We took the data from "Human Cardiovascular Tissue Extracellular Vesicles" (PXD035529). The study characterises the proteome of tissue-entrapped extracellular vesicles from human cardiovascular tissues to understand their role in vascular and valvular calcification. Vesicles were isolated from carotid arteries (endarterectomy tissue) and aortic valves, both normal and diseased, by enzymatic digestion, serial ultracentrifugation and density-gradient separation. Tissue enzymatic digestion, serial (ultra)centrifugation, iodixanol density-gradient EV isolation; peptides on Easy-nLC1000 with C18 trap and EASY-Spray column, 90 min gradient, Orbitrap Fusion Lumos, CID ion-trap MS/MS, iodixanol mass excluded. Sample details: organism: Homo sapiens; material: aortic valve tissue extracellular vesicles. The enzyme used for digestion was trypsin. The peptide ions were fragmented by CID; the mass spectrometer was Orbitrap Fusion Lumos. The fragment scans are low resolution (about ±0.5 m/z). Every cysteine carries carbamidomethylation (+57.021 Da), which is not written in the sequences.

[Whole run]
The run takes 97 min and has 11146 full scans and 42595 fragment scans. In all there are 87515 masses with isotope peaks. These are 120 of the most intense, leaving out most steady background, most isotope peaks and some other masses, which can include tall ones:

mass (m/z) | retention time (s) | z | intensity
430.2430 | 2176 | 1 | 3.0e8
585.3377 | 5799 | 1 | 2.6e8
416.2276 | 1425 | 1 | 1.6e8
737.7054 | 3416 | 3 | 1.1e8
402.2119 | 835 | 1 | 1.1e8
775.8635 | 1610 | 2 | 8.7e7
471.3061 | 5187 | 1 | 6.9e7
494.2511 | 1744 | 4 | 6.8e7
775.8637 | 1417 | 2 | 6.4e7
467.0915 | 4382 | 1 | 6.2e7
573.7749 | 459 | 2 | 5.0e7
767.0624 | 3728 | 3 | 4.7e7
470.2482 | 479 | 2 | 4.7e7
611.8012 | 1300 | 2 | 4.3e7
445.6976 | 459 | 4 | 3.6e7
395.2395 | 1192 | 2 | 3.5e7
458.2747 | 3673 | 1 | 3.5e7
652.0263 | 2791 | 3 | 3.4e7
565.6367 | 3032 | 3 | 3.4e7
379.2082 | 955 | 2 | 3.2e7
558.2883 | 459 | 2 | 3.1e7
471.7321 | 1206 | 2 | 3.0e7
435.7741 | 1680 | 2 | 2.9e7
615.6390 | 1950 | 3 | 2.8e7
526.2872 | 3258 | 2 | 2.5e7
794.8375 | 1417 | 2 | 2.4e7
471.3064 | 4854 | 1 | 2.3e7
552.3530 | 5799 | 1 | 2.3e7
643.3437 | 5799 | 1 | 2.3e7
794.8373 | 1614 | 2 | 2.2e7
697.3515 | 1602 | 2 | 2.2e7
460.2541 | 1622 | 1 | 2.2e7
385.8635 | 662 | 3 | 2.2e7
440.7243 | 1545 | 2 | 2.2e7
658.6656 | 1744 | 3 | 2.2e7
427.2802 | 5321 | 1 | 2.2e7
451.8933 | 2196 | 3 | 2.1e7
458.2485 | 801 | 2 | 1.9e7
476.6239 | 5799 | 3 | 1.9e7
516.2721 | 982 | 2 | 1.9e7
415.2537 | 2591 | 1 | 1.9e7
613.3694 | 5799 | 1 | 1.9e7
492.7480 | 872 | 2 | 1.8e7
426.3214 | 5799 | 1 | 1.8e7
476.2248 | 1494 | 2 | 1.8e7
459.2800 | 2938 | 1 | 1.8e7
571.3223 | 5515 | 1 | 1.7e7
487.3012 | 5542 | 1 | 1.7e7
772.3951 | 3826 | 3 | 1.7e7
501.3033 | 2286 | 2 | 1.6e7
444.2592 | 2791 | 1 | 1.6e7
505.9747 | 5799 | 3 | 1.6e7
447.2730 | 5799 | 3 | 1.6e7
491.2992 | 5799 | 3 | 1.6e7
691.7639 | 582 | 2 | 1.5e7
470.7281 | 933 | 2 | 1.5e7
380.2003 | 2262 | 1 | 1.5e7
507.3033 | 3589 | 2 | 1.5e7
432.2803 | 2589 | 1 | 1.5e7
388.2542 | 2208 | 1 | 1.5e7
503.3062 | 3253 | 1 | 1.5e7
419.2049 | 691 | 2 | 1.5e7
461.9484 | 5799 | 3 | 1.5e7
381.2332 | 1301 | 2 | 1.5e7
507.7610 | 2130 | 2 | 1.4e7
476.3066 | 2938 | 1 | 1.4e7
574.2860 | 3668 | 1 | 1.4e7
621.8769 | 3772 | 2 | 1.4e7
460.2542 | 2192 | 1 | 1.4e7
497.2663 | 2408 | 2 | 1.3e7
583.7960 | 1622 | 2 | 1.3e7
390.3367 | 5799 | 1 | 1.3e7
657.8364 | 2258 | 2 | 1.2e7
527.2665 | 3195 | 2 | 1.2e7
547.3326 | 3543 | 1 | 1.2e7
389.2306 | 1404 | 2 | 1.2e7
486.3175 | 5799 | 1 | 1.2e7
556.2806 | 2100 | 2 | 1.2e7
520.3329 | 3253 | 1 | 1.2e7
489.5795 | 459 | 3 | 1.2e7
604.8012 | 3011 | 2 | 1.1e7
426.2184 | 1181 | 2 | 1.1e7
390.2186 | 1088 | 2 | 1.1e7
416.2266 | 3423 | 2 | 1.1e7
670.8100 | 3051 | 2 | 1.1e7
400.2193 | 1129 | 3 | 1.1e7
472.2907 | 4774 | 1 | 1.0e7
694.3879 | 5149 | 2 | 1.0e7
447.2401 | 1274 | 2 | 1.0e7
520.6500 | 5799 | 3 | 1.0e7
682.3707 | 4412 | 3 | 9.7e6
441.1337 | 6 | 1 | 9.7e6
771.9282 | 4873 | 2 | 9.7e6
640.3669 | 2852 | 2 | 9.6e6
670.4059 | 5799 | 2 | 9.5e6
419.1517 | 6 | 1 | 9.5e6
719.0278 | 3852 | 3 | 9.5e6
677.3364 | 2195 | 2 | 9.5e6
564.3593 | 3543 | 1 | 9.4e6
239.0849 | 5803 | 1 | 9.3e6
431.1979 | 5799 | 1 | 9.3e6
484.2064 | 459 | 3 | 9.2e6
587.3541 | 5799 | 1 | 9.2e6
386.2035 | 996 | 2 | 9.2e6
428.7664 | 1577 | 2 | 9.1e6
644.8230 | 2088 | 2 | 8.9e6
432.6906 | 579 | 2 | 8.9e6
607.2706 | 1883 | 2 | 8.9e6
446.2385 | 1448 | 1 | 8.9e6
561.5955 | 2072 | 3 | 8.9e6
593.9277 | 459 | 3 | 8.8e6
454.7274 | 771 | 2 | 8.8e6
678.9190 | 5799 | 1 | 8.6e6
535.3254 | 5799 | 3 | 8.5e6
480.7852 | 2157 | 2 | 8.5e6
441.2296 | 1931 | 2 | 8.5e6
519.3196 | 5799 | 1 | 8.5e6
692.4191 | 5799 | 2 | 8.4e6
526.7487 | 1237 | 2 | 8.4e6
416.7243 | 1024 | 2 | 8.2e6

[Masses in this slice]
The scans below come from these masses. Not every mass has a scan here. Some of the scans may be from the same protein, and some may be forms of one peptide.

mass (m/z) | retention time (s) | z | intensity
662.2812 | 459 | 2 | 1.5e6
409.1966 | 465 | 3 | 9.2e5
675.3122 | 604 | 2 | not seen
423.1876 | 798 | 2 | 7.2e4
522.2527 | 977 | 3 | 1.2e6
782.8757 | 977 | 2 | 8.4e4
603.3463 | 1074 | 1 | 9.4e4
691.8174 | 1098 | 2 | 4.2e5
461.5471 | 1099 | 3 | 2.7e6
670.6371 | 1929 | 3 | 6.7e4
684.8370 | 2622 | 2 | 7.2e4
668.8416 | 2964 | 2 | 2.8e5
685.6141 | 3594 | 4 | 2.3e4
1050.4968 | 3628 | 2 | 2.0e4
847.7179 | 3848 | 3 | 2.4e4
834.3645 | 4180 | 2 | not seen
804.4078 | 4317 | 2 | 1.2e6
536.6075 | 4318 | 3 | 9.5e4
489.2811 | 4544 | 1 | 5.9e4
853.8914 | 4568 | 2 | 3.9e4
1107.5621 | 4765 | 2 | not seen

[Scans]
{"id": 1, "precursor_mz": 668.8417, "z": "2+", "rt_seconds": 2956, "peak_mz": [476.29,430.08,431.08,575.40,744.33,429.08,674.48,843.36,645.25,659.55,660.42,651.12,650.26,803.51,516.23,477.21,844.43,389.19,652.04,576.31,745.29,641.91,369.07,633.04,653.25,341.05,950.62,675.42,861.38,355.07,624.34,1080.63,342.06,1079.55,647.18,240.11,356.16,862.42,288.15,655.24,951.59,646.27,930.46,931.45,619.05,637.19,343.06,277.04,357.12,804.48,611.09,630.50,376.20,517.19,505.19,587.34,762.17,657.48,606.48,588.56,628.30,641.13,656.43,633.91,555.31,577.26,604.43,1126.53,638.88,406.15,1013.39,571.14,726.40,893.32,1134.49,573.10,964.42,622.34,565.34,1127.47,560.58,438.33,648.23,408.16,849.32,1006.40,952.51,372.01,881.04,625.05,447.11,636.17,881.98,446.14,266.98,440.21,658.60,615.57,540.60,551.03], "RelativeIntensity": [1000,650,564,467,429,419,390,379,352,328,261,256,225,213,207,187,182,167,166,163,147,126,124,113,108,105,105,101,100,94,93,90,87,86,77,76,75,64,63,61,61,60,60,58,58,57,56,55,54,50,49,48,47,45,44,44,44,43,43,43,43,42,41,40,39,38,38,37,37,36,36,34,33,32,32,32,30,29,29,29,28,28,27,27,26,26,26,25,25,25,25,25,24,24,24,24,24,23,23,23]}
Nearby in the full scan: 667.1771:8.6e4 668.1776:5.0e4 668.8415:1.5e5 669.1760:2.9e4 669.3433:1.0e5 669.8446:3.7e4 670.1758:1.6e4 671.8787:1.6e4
Putative peptide: EQEFEVVSTLR [confident, 99%]
From: Platelet-derived growth factor receptor beta (PDGFRB, P09619)
Ion assignments:
- 389.19: y3 +TLR
- 476.29: y4 +S
- 575.40: y5 +V
- 674.48: y6 +V
- 803.51: y7 +E
- 950.62: y8 +F
- 1079.55: y9 +E
- 861.38: b7
- 240.11: b2-H2O
- 369.07: b3-H2O
- 516.23: b4-H2O
- 645.25: b5-H2O
- 744.33: b6-H2O
- 843.36: b7-H2O
- 930.46: b8-H2O
- 659.55: precursor-H2O++
- 477.21: y4 M+1
- 576.31: y5 M+1
- 675.42: y6 M+1
- 804.48: y7 M+1
- 862.42: b7 M+1
- 951.59: y8 M+1

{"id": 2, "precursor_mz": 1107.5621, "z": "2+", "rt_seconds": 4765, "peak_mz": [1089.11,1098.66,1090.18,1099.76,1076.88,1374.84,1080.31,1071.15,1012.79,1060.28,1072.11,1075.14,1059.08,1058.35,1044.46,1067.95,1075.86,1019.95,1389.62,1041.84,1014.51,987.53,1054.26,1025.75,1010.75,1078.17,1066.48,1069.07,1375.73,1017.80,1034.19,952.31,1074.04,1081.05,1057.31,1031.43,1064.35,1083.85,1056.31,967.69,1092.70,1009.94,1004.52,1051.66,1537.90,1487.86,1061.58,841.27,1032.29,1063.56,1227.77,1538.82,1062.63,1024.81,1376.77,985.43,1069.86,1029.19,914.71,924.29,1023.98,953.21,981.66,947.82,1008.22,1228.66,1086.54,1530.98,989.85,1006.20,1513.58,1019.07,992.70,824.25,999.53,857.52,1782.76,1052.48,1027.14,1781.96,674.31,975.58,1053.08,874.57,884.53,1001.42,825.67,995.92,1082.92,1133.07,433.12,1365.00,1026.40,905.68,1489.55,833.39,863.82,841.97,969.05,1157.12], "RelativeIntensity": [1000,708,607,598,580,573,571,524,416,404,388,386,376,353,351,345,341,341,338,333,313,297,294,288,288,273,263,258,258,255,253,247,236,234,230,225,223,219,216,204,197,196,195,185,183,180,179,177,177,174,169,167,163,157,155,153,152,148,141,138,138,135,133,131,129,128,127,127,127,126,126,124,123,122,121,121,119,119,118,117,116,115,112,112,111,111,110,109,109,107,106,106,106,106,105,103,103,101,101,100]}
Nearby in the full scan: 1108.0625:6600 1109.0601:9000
Putative peptide: VSQM(diox)AQYFEPLTLAAVGAASK [fairly confident, 85%]; anything else [doubtful, 15%]
From: Talin-1 (TLN1, Q9Y490)
Ion assignments:
- 433.12: y5
- 674.31: y8 +AAV
- 1227.77: y13
- 1374.84: y14 +F
- 1537.90: y15 +Y
- 1014.51: y19++
- 1058.35: y20++ +S
- 987.53: b8
- 1781.96: b16
- 1228.66: y13 M+1
- 1375.73: y14 M+1
- 1538.82: y15 M+1
- 1782.76: b16 M+1

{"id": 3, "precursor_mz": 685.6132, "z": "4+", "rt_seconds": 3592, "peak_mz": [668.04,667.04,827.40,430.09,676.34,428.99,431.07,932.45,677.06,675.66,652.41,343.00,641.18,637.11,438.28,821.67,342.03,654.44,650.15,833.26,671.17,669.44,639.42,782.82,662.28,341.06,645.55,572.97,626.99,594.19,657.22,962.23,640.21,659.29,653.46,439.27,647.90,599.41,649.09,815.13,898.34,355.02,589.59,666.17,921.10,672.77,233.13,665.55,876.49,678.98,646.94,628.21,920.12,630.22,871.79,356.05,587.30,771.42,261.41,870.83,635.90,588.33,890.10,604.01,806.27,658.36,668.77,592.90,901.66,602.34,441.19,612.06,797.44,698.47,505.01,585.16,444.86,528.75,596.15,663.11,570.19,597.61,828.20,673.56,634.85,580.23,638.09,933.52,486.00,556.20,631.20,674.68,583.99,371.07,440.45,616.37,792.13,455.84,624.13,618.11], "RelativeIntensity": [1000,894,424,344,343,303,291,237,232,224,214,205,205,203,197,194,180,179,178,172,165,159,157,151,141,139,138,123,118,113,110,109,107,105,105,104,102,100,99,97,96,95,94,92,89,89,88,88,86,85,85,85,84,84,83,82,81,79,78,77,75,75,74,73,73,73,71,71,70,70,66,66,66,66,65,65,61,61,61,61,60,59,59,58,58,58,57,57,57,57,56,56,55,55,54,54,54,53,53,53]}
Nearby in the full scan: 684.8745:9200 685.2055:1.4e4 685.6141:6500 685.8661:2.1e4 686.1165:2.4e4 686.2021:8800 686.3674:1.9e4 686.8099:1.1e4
Putative peptide: not identified

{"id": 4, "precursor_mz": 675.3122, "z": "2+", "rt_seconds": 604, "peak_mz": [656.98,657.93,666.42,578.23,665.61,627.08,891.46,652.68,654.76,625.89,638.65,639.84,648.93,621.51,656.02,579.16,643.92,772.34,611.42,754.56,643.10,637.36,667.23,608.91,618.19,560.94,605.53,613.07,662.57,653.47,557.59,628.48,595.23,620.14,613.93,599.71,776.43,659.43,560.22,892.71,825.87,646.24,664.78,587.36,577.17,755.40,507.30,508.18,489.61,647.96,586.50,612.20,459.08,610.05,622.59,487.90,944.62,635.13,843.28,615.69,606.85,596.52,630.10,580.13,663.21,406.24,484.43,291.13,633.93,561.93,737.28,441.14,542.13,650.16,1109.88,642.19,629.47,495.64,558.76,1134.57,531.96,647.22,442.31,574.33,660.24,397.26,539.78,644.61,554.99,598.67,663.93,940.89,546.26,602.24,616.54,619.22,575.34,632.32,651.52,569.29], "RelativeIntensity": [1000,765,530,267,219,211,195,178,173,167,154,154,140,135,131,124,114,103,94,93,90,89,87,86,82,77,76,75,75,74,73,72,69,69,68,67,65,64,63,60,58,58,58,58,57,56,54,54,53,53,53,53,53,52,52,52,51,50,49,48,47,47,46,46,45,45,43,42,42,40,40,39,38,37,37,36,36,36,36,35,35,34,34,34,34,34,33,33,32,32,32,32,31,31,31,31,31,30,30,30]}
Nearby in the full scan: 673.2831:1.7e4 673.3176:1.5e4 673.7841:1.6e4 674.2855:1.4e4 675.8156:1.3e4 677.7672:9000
Putative peptide: AGSNEDVVATDGSK [confident, 99%]
From: Phage capsid protein (NCTC503_01470, A0A4U9RDN9, Hathewaya histolytica)
Ion assignments:
- 291.13: y3 +GSK
- 406.24: y4 +D
- 507.30: y5 +T
- 578.23: y6 +A
- 776.43: y8 +VV
- 891.46: y9 +D
- 1134.57: y11 +NE
- 611.42: y12++ +S
- 459.08: b5
- 574.33: b6 +D
- 772.34: b8 +VV
- 843.28: b9 +A
- 560.22: y6-H2O
- 659.43: y7-H2O
- 441.14: b5-H2O
- 546.26: a6
- 666.42: precursor-H2O++
- 579.16: y6 M+1

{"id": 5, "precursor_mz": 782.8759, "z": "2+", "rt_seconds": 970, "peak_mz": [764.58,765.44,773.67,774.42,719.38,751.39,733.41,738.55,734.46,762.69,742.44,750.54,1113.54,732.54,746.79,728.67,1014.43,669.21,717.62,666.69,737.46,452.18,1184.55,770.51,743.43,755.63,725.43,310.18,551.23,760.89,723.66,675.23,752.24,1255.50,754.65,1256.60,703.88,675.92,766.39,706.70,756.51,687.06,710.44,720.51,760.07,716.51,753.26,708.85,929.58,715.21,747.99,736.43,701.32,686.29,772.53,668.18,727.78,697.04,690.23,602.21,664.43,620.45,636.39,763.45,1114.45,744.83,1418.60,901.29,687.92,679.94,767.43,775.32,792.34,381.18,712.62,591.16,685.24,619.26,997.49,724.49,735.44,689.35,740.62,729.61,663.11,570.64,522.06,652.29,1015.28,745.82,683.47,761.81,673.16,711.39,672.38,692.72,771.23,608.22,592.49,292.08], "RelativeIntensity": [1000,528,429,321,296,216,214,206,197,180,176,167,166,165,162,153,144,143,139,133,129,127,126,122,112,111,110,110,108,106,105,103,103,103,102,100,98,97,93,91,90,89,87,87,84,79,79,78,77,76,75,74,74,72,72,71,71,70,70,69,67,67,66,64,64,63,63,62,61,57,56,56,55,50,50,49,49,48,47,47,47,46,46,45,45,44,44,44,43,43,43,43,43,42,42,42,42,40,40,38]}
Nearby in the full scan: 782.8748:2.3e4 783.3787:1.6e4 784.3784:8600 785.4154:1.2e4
Putative peptide: TNEQM(diox)HQLVAAYK [fairly confident, 90%]
From: Annexin A6 (ANXA6, P08133)
Ion assignments:
- 310.18: y2 +YK
- 381.18: y3 +A
- 452.18: y4 +A
- 551.23: y5 +V
- 664.43: y6 +L
- 929.58: y8 +HQ
- 732.54: y12++
- 636.39: b5
- 901.29: b7 +HQ
- 1014.43: b8 +L
- 1113.54: b9 +V
- 1184.55: b10 +A
- 1255.50: b11 +A
- 1418.60: b12 +Y
- 292.08: y2-H2O
- 619.26: b5-NH3
- 997.49: b8-NH3
- 608.22: a5
- 773.67: precursor-H2O++
- 1015.28: b8 M+1
- 1114.45: b9 M+1
- 1256.60: b11 M+1

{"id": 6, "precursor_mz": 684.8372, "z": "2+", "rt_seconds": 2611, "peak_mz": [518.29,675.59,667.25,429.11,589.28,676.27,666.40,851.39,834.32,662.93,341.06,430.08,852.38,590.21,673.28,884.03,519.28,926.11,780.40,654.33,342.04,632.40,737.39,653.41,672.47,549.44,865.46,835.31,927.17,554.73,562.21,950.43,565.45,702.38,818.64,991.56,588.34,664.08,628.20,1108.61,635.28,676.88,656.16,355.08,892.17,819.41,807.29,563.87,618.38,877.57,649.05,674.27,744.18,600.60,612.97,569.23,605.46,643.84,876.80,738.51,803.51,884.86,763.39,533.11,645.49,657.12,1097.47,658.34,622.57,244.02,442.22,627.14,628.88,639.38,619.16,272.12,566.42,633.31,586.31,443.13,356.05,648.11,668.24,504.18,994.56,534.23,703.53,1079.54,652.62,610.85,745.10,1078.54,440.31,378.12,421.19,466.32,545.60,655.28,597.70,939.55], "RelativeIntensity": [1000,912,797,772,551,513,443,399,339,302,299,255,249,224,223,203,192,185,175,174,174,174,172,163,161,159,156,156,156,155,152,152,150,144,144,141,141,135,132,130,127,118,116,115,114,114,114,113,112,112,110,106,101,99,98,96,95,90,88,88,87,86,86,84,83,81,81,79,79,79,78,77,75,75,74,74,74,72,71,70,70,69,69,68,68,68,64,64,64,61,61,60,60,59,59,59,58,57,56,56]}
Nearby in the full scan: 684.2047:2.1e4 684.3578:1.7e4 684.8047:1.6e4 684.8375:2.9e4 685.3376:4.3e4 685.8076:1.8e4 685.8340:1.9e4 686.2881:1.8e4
Putative peptide: FLNEM(diox)IAPVM(ox)R [fairly confident, 90%]
From: Prenylcysteine oxidase 1 (PCYOX1, Q9UHG3)
Ion assignments:
- 421.19: y3 +VM(ox)R
- 518.29: y4 +P
- 589.28: y5 +A
- 702.38: y6 +I
- 865.46: y7 +M(diox)
- 994.56: y8 +E
- 1108.61: y9 +N
- 554.73: y9++
- 504.18: b4
- 667.25: b5 +M(diox)
- 780.40: b6 +I
- 851.39: b7 +A
- 834.32: b7-NH3
- 675.59: precursor-H2O++
- 519.28: y4 M+1
- 590.21: y5 M+1
- 668.24: b5 M+1
- 703.53: y6 M+1
- 835.31: b7-NH3 M+1
- 852.38: b7 M+1

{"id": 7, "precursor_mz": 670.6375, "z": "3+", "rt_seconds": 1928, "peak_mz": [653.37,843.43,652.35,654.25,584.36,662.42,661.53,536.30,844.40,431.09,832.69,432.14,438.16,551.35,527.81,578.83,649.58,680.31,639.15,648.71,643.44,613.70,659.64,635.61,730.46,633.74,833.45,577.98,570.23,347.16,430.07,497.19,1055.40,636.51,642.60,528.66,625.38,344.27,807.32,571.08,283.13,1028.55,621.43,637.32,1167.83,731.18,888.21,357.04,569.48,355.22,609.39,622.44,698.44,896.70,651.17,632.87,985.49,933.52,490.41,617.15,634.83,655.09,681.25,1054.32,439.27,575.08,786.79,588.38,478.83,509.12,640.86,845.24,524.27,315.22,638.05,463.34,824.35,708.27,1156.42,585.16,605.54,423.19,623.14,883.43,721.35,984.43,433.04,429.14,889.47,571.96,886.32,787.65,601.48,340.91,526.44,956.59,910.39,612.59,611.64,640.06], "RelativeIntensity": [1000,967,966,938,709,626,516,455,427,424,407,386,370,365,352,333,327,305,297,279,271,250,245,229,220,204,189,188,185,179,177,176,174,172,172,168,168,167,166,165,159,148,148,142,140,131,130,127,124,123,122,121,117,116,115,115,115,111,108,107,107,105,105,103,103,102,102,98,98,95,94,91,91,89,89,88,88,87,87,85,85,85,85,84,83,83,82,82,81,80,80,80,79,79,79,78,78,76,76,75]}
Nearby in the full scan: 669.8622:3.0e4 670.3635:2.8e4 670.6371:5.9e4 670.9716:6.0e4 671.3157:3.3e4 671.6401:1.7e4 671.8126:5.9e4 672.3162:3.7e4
Putative peptide: M(ox)AQPAHASDEIYEIM(diox)QK [fairly confident, 85%]; anything else [doubtful, 15%]
From: Platelet-derived growth factor receptor beta (PDGFRB, P09619)
Ion assignments:
- 438.16: y3 +M(diox)QK
- 551.35: y4 +I
- 680.31: y5 +E
- 340.91: y5++
- 843.43: y6 +Y
- 956.59: y7 +I
- 832.69: y14++
- 896.70: y15++ +Q
- 347.16: b3 +M(ox)AQ
- 652.35: b6 +PAH
- 463.34: b9++ +ASD
- 527.81: b10++ +E
- 584.36: b11++ +I
- 730.46: b13++ +YE
- 786.79: b14++ +I
- 439.27: y3 M+1
- 681.25: y5 M+1
- 844.40: y6 M+1

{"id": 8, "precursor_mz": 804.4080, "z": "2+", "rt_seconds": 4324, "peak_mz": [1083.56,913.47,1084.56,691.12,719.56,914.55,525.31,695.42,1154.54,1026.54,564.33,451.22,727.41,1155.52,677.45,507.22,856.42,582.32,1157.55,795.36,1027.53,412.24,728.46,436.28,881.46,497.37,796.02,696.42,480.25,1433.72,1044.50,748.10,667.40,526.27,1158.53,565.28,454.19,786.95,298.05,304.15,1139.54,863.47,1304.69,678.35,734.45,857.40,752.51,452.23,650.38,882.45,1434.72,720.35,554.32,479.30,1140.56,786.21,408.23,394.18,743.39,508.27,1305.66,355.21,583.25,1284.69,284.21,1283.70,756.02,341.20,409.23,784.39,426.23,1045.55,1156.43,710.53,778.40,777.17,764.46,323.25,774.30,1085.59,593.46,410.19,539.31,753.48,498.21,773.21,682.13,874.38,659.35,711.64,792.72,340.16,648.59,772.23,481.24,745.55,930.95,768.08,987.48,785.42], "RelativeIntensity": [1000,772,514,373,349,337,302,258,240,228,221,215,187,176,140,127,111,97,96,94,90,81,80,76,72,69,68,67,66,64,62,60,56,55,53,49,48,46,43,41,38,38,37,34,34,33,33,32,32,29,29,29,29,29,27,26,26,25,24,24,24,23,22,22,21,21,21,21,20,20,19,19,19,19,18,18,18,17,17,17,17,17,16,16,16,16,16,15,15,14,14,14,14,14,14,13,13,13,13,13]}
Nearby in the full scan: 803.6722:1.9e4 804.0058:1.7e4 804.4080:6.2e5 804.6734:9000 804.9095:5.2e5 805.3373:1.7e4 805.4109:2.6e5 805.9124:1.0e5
Putative peptide: LGGPEAGLGEYLFER [confident, 99%]
From: Ferritin light chain (FTL, P02792)
Ion assignments:
- 304.15: y2 +ER
- 451.22: y3 +F
- 564.33: y4 +L
- 727.41: y5 +Y
- 856.42: y6 +E
- 913.47: y7 +G
- 1026.54: y8 +L
- 1083.56: y9 +G
- 1154.54: y10 +A
- 1283.70: y11 +E
- 691.12: y12++ +P
- 719.56: y13++ +G
- 454.19: b5
- 525.31: b6 +A
- 582.32: b7 +G
- 695.42: b8 +L
- 752.51: b9 +G
- 881.46: b10 +E
- 1044.50: b11 +Y
- 1157.55: b12 +L
- 1304.69: b13 +F
- 1433.72: b14 +E
- 436.28: b5-H2O
- 507.22: b6-H2O
- 677.45: b8-H2O
- 734.45: b9-H2O
- 863.47: b10-H2O
- 1139.54: b12-H2O
- 497.37: a6
- 554.32: a7
- 667.40: a8
- 795.36: precursor-H2O++
- 452.23: y3 M+1
- 526.27: b6 M+1
- 565.28: y4 M+1
- 583.25: b7 M+1
- 678.35: b8-H2O M+1
- 696.42: b8 M+1
- 728.46: y5 M+1
- 753.48: b9 M+1
- 857.40: y6 M+1
- 882.45: b10 M+1
- 914.55: y7 M+1
- 1027.53: y8 M+1
- 1045.55: b11 M+1
- 1084.56: y9 M+1
- 1140.56: b12-H2O M+1
- 1155.52: y10 M+1
- 1158.53: b12 M+1
- 1305.66: b13 M+1
- 1434.72: b14 M+1

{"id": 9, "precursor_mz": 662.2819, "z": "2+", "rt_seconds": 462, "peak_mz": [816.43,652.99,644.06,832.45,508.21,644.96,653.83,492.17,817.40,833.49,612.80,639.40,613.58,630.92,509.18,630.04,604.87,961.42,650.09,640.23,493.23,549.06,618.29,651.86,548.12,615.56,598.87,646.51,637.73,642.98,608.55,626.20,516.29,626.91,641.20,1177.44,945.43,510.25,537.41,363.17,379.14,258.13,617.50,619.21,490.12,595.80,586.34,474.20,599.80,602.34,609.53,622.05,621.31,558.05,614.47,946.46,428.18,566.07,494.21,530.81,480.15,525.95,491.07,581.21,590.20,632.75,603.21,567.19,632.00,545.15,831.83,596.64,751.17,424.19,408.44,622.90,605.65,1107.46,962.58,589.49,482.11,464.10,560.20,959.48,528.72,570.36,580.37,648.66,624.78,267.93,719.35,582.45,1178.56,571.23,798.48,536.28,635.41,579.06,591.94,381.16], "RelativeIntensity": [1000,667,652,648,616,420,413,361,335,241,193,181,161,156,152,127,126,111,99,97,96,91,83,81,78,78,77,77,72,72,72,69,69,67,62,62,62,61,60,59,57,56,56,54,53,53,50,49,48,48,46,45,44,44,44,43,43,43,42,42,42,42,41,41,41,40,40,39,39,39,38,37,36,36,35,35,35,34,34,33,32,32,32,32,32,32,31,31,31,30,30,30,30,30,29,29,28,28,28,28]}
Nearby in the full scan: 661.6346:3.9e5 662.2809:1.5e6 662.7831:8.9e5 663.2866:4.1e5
Putative peptide: M(ox)SQEPPQEM(diox)AK [fairly confident, 90%]
From: Platelet-derived growth factor receptor beta (PDGFRB, P09619)
Ion assignments:
- 381.16: y3 +M(diox)AK
- 832.45: y7
- 961.42: y8 +E
- 492.17: b4
- 1177.44: b10
- 474.20: b4-H2O
- 464.10: a4
- 652.99: precursor-H2O++
- 833.49: y7 M+1
- 962.58: y8 M+1
- 1178.56: b10 M+1

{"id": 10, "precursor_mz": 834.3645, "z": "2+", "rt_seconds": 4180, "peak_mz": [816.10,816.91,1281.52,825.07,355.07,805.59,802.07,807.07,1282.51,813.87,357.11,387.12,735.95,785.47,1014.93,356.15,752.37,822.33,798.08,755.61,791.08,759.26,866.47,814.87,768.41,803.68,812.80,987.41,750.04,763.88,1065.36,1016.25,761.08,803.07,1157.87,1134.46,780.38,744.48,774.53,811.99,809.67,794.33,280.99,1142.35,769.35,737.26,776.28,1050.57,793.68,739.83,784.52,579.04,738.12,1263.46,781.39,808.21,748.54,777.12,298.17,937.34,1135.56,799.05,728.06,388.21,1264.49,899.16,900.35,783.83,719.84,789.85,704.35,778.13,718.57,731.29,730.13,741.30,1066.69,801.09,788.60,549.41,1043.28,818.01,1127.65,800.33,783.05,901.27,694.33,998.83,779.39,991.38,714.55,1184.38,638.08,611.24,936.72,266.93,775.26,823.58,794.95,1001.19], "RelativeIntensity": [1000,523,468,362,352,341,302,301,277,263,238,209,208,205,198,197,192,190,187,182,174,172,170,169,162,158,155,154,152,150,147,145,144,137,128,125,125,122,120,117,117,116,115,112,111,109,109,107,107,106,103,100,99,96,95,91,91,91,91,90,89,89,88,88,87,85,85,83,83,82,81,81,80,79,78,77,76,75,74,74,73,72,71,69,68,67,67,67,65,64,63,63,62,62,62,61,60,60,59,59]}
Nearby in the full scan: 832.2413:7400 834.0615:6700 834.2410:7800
Putative peptide: LSGGDDDAAGQFFPEAA [fairly confident, 85%]; anything else [doubtful, 15%]
From: Annexin A6 (ANXA6, P08133)
Ion assignments:
- 387.12: y4
- 866.47: y8
- 937.34: y9 +A
- 731.29: b8
- 802.07: b9 +A
- 987.41: b11 +GQ
- 1134.46: b12 +F
- 1281.52: b13 +F
- 991.38: y10-NH3
- 1263.46: b13-H2O
- 825.07: precursor-H2O++
- 803.07: b9 M+1
- 1135.56: b12 M+1
- 1282.51: b13 M+1

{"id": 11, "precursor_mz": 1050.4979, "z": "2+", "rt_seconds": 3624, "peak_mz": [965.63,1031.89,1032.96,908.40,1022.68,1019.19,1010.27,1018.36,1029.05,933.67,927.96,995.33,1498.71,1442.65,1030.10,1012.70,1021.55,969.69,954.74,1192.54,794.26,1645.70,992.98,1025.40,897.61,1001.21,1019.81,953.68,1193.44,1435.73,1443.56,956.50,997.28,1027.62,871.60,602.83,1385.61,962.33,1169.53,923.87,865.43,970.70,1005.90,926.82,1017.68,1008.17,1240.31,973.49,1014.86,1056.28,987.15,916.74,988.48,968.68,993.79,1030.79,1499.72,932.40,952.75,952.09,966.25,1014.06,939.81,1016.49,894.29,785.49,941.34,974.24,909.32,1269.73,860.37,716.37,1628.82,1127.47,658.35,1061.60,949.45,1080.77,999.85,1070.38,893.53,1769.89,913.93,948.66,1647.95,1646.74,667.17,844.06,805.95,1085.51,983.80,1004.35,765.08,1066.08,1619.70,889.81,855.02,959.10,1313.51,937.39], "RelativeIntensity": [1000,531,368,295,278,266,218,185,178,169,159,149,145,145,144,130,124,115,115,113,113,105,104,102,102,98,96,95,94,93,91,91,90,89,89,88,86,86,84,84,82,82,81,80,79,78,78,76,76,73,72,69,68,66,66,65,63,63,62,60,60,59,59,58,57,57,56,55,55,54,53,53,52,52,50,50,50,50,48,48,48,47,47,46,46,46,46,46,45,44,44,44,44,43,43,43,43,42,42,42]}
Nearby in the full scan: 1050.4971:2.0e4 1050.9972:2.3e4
Putative peptide: AAQALFNDTFINGDSATESK [fairly confident, 90%]
From: Phage capsid protein (NCTC503_01470, A0A4U9RDN9, Hathewaya histolytica)
Ion assignments:
- 794.26: y8
- 908.40: y9 +N
- 1021.55: y10 +I
- 1269.73: y12 +TF
- 1498.71: y14 +ND
- 1645.70: y15 +F
- 716.37: b7
- 932.40: b9 +DT
- 1192.54: b11 +FI
- 1004.35: y10-NH3
- 1619.70: b16-NH3
- 909.32: y9 M+1
- 1193.44: b11 M+1
- 1499.72: y14 M+1
- 1646.74: y15 M+1

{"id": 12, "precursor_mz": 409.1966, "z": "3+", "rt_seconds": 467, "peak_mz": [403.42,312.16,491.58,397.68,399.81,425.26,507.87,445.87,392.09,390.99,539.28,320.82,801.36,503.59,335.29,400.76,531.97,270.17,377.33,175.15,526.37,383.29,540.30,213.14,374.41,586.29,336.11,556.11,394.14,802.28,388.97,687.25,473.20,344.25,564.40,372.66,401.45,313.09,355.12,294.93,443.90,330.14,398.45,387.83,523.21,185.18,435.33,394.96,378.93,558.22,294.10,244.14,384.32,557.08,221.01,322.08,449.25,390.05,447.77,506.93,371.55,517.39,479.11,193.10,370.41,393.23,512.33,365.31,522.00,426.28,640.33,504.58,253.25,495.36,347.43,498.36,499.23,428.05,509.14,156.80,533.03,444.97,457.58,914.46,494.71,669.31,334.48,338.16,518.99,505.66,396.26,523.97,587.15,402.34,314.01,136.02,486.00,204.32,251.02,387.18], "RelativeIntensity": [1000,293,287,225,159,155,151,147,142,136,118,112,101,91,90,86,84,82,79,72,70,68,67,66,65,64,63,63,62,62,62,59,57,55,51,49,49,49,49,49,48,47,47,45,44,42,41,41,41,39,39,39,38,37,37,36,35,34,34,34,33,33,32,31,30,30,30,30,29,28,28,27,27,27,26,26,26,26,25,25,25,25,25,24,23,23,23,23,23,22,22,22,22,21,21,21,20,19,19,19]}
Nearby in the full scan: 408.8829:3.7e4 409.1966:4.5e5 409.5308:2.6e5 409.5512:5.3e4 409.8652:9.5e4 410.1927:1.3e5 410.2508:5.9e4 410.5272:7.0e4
Putative peptide: M(diox)GDHLTNLHR [fairly confident, 90%]
From: Ferritin light chain (FTL, P02792)
Ion assignments:
- 175.15: y1 +R
- 312.16: y2 +H
- 425.26: y3 +L
- 539.28: y4 +N
- 270.17: y4++
- 640.33: y5 +T
- 320.82: y5++
- 445.87: y7++ +HL
- 503.59: y8++ +D
- 531.97: y9++ +G
- 221.01: b2 +M(diox)G
- 473.20: b4 +DH
- 586.29: b5 +L
- 687.25: b6 +T
- 801.36: b7 +N
- 914.46: b8 +L
- 335.29: b6-H2O++
- 392.09: b7-H2O++
- 136.02: a1
- 193.10: a2
- 403.42: precursor-H2O+++
- 426.28: y3 M+1
- 587.15: b5 M+1
- 802.28: b7 M+1

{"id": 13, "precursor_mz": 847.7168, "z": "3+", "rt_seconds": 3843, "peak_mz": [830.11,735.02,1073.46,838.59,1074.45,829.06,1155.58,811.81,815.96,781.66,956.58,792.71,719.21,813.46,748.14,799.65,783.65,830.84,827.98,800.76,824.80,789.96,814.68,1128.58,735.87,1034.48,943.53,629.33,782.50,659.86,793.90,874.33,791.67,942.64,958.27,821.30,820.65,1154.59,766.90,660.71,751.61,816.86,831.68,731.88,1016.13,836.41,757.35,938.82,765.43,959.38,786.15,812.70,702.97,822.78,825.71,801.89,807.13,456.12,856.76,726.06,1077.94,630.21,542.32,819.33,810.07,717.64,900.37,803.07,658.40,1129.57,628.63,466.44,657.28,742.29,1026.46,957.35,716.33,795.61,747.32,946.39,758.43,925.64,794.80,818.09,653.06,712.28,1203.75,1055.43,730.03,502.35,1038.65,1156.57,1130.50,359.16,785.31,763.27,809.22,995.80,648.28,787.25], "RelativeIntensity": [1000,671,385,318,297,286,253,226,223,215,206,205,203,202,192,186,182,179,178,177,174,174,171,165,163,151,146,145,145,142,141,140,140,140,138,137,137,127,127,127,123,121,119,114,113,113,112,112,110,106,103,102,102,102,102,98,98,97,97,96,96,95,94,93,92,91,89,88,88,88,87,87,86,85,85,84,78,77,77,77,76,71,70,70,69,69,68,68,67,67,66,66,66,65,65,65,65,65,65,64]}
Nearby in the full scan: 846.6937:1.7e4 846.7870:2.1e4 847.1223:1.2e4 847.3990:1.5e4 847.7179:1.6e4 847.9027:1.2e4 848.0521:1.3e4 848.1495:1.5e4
Putative peptide: GSIHDFPGFDPN(deam)QDAEALYTAM(ox)K [leaning, 65%]; GSIHDFPGFDPNQ(deam)DAEALYTAM(ox)K [doubtful, 20%]; GSIHDFPGFDPNQDAEALYTAM(ox)K picked at isotope +1 [doubtful, 5%]
From: Annexin A6 (ANXA6, P08133)
Ion assignments (first sequence):
- 466.44: y4
- 629.33: y5 +Y
- 742.29: y6 +L
- 813.46: y7 +A
- 942.64: y8 +E
- 1128.58: y10 +DA
- 735.02: y13++ +PN(deam)Q
- 792.71: y14++ +D
- 657.28: b6
- 1073.46: b10
- 900.37: b17++
- 1038.65: b19++ +LY
- 1055.43: b10-H2O
- 1074.45: b10 M+1
- 1129.57: y10 M+1

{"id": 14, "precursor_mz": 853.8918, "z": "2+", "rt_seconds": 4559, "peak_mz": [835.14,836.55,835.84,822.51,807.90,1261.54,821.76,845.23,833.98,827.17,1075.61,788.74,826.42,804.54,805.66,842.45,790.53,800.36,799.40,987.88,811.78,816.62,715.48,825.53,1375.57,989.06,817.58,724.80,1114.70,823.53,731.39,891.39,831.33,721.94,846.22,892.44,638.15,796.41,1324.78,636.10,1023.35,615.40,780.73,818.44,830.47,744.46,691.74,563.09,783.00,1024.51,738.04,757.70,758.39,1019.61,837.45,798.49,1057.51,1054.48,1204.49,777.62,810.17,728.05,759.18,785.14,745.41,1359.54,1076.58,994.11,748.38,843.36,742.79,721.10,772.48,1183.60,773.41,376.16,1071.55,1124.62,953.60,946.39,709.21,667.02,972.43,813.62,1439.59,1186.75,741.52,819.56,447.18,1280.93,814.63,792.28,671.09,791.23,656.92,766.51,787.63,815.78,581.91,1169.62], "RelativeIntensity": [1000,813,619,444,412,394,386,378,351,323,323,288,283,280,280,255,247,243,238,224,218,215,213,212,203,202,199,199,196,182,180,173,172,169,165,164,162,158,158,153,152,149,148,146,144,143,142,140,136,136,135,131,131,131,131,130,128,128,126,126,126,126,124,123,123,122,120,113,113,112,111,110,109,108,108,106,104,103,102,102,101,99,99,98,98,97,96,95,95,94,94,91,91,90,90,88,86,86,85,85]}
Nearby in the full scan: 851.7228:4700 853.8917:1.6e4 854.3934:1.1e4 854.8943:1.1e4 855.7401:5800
Putative peptide: FALNGEEFM(diox)NFDLK [tentative, 40%]; anything else [tentative, 60%]
From: IgG receptor FcRn large subunit p51 (FCGRT, P55899), if the peptide is right
Ion assignments:
- 799.40: y6
- 946.39: y7 +F
- 1075.61: y8 +E
- 1204.49: y9 +E
- 1261.54: y10 +G
- 1375.57: y11 +N
- 1071.55: b9
- 615.40: b6-NH3
- 891.39: b8-NH3
- 1054.48: b9-NH3
- 845.23: precursor-H2O++
- 1076.58: y8 M+1

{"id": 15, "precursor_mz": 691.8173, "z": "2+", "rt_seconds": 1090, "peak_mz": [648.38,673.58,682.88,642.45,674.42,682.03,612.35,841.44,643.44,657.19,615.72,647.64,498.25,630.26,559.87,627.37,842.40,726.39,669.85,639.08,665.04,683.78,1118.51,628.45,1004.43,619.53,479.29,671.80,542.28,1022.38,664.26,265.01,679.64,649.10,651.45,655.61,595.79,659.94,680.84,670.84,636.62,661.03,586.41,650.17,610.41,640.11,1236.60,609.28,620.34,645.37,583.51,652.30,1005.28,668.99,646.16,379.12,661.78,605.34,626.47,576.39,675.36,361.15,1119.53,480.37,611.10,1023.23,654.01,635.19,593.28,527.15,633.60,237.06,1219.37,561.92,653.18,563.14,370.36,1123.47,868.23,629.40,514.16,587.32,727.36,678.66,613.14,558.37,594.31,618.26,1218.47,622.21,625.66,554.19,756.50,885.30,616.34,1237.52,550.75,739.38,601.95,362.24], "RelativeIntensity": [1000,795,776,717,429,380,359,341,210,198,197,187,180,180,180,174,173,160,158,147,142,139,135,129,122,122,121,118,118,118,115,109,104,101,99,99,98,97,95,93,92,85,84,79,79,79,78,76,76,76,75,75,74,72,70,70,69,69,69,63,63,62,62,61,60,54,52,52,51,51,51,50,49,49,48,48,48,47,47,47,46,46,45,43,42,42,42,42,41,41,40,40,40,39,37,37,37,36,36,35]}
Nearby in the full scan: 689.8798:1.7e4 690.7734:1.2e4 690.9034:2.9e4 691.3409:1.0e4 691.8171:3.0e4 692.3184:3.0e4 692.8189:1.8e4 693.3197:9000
Putative peptide: M(diox)TNYDVEHTIK [fairly confident, 90%]
From: Annexin A6 (ANXA6, P08133)
Ion assignments:
- 498.25: y4
- 627.37: y5 +E
- 726.39: y6 +V
- 841.44: y7 +D
- 1004.43: y8 +Y
- 1118.51: y9 +N
- 559.87: y9++
- 265.01: b2 +M(diox)T
- 379.12: b3 +N
- 542.28: b4 +Y
- 657.19: b5 +D
- 885.30: b7 +VE
- 1022.38: b8 +H
- 1123.47: b9 +T
- 1236.60: b10 +I
- 609.28: y5-H2O
- 868.23: b7-NH3
- 1218.47: b10-H2O
- 237.06: a2
- 514.16: a4
- 682.88: precursor-H2O++
- 727.36: y6 M+1
- 842.40: y7 M+1
- 1023.23: b8 M+1
- 1119.53: y9 M+1
- 1237.52: b10 M+1

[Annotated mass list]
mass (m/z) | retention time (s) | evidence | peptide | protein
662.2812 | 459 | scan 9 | M(ox)SQEPPQEM(diox)AK | PDGFRB
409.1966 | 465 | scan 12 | M(diox)GDHLTNLHR | FTL
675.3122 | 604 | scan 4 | AGSNEDVVATDGSK | Phage capsid protein (A0A4U9RDN9)
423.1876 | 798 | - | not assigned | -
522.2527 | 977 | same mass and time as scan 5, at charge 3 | TNEQM(diox)HQLVAAYK | ANXA6
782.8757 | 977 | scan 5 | TNEQM(diox)HQLVAAYK | ANXA6
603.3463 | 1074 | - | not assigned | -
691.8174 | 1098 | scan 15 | M(diox)TNYDVEHTIK | ANXA6
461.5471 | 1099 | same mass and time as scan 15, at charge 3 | M(diox)TNYDVEHTIK | ANXA6
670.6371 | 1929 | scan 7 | M(ox)AQPAHASDEIYEIM(diox)QK | PDGFRB
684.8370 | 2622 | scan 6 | FLNEM(diox)IAPVM(ox)R | PCYOX1
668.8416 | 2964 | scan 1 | EQEFEVVSTLR | PDGFRB
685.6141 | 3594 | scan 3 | not assigned | -
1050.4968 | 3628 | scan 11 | AAQALFNDTFINGDSATESK | Phage capsid protein (A0A4U9RDN9)
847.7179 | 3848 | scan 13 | GSIHDFPGFDPN(deam)QDAEALYTAM(ox)K (modification uncertain) | ANXA6
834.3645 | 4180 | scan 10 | LSGGDDDAAGQFFPEAA | ANXA6
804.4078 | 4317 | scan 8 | LGGPEAGLGEYLFER | FTL
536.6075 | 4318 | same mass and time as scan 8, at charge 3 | LGGPEAGLGEYLFER | FTL
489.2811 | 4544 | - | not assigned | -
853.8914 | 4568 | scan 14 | FALNGEEFM(diox)NFDLK (only a guess) | FCGRT, if the peptide is right
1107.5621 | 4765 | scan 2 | VSQM(diox)AQYFEPLTLAAVGAASK | TLN1

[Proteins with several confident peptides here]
- Scans 1, 7 and 9: 3 peptides of Platelet-derived growth factor receptor beta (PDGFRB, P09619). These scans cover residues 65-75, 486-496 and 923-939 of its 1106 residues.
- Scans 4 and 11: 2 peptides of Phage capsid protein (NCTC503_01470, A0A4U9RDN9, Hathewaya histolytica). These scans cover residues 118-137 and 240-253 of its 320 residues.
- Scans 5, 10, 13 and 15: 4 peptides of Annexin A6 (ANXA6, P08133). These scans cover residues 12-34, 123-135, 320-336 and 569-579 of its 673 residues.
- Scans 8 and 12: 2 peptides of Ferritin light chain (FTL, P02792). These scans cover residues 145-169 of its 175 residues.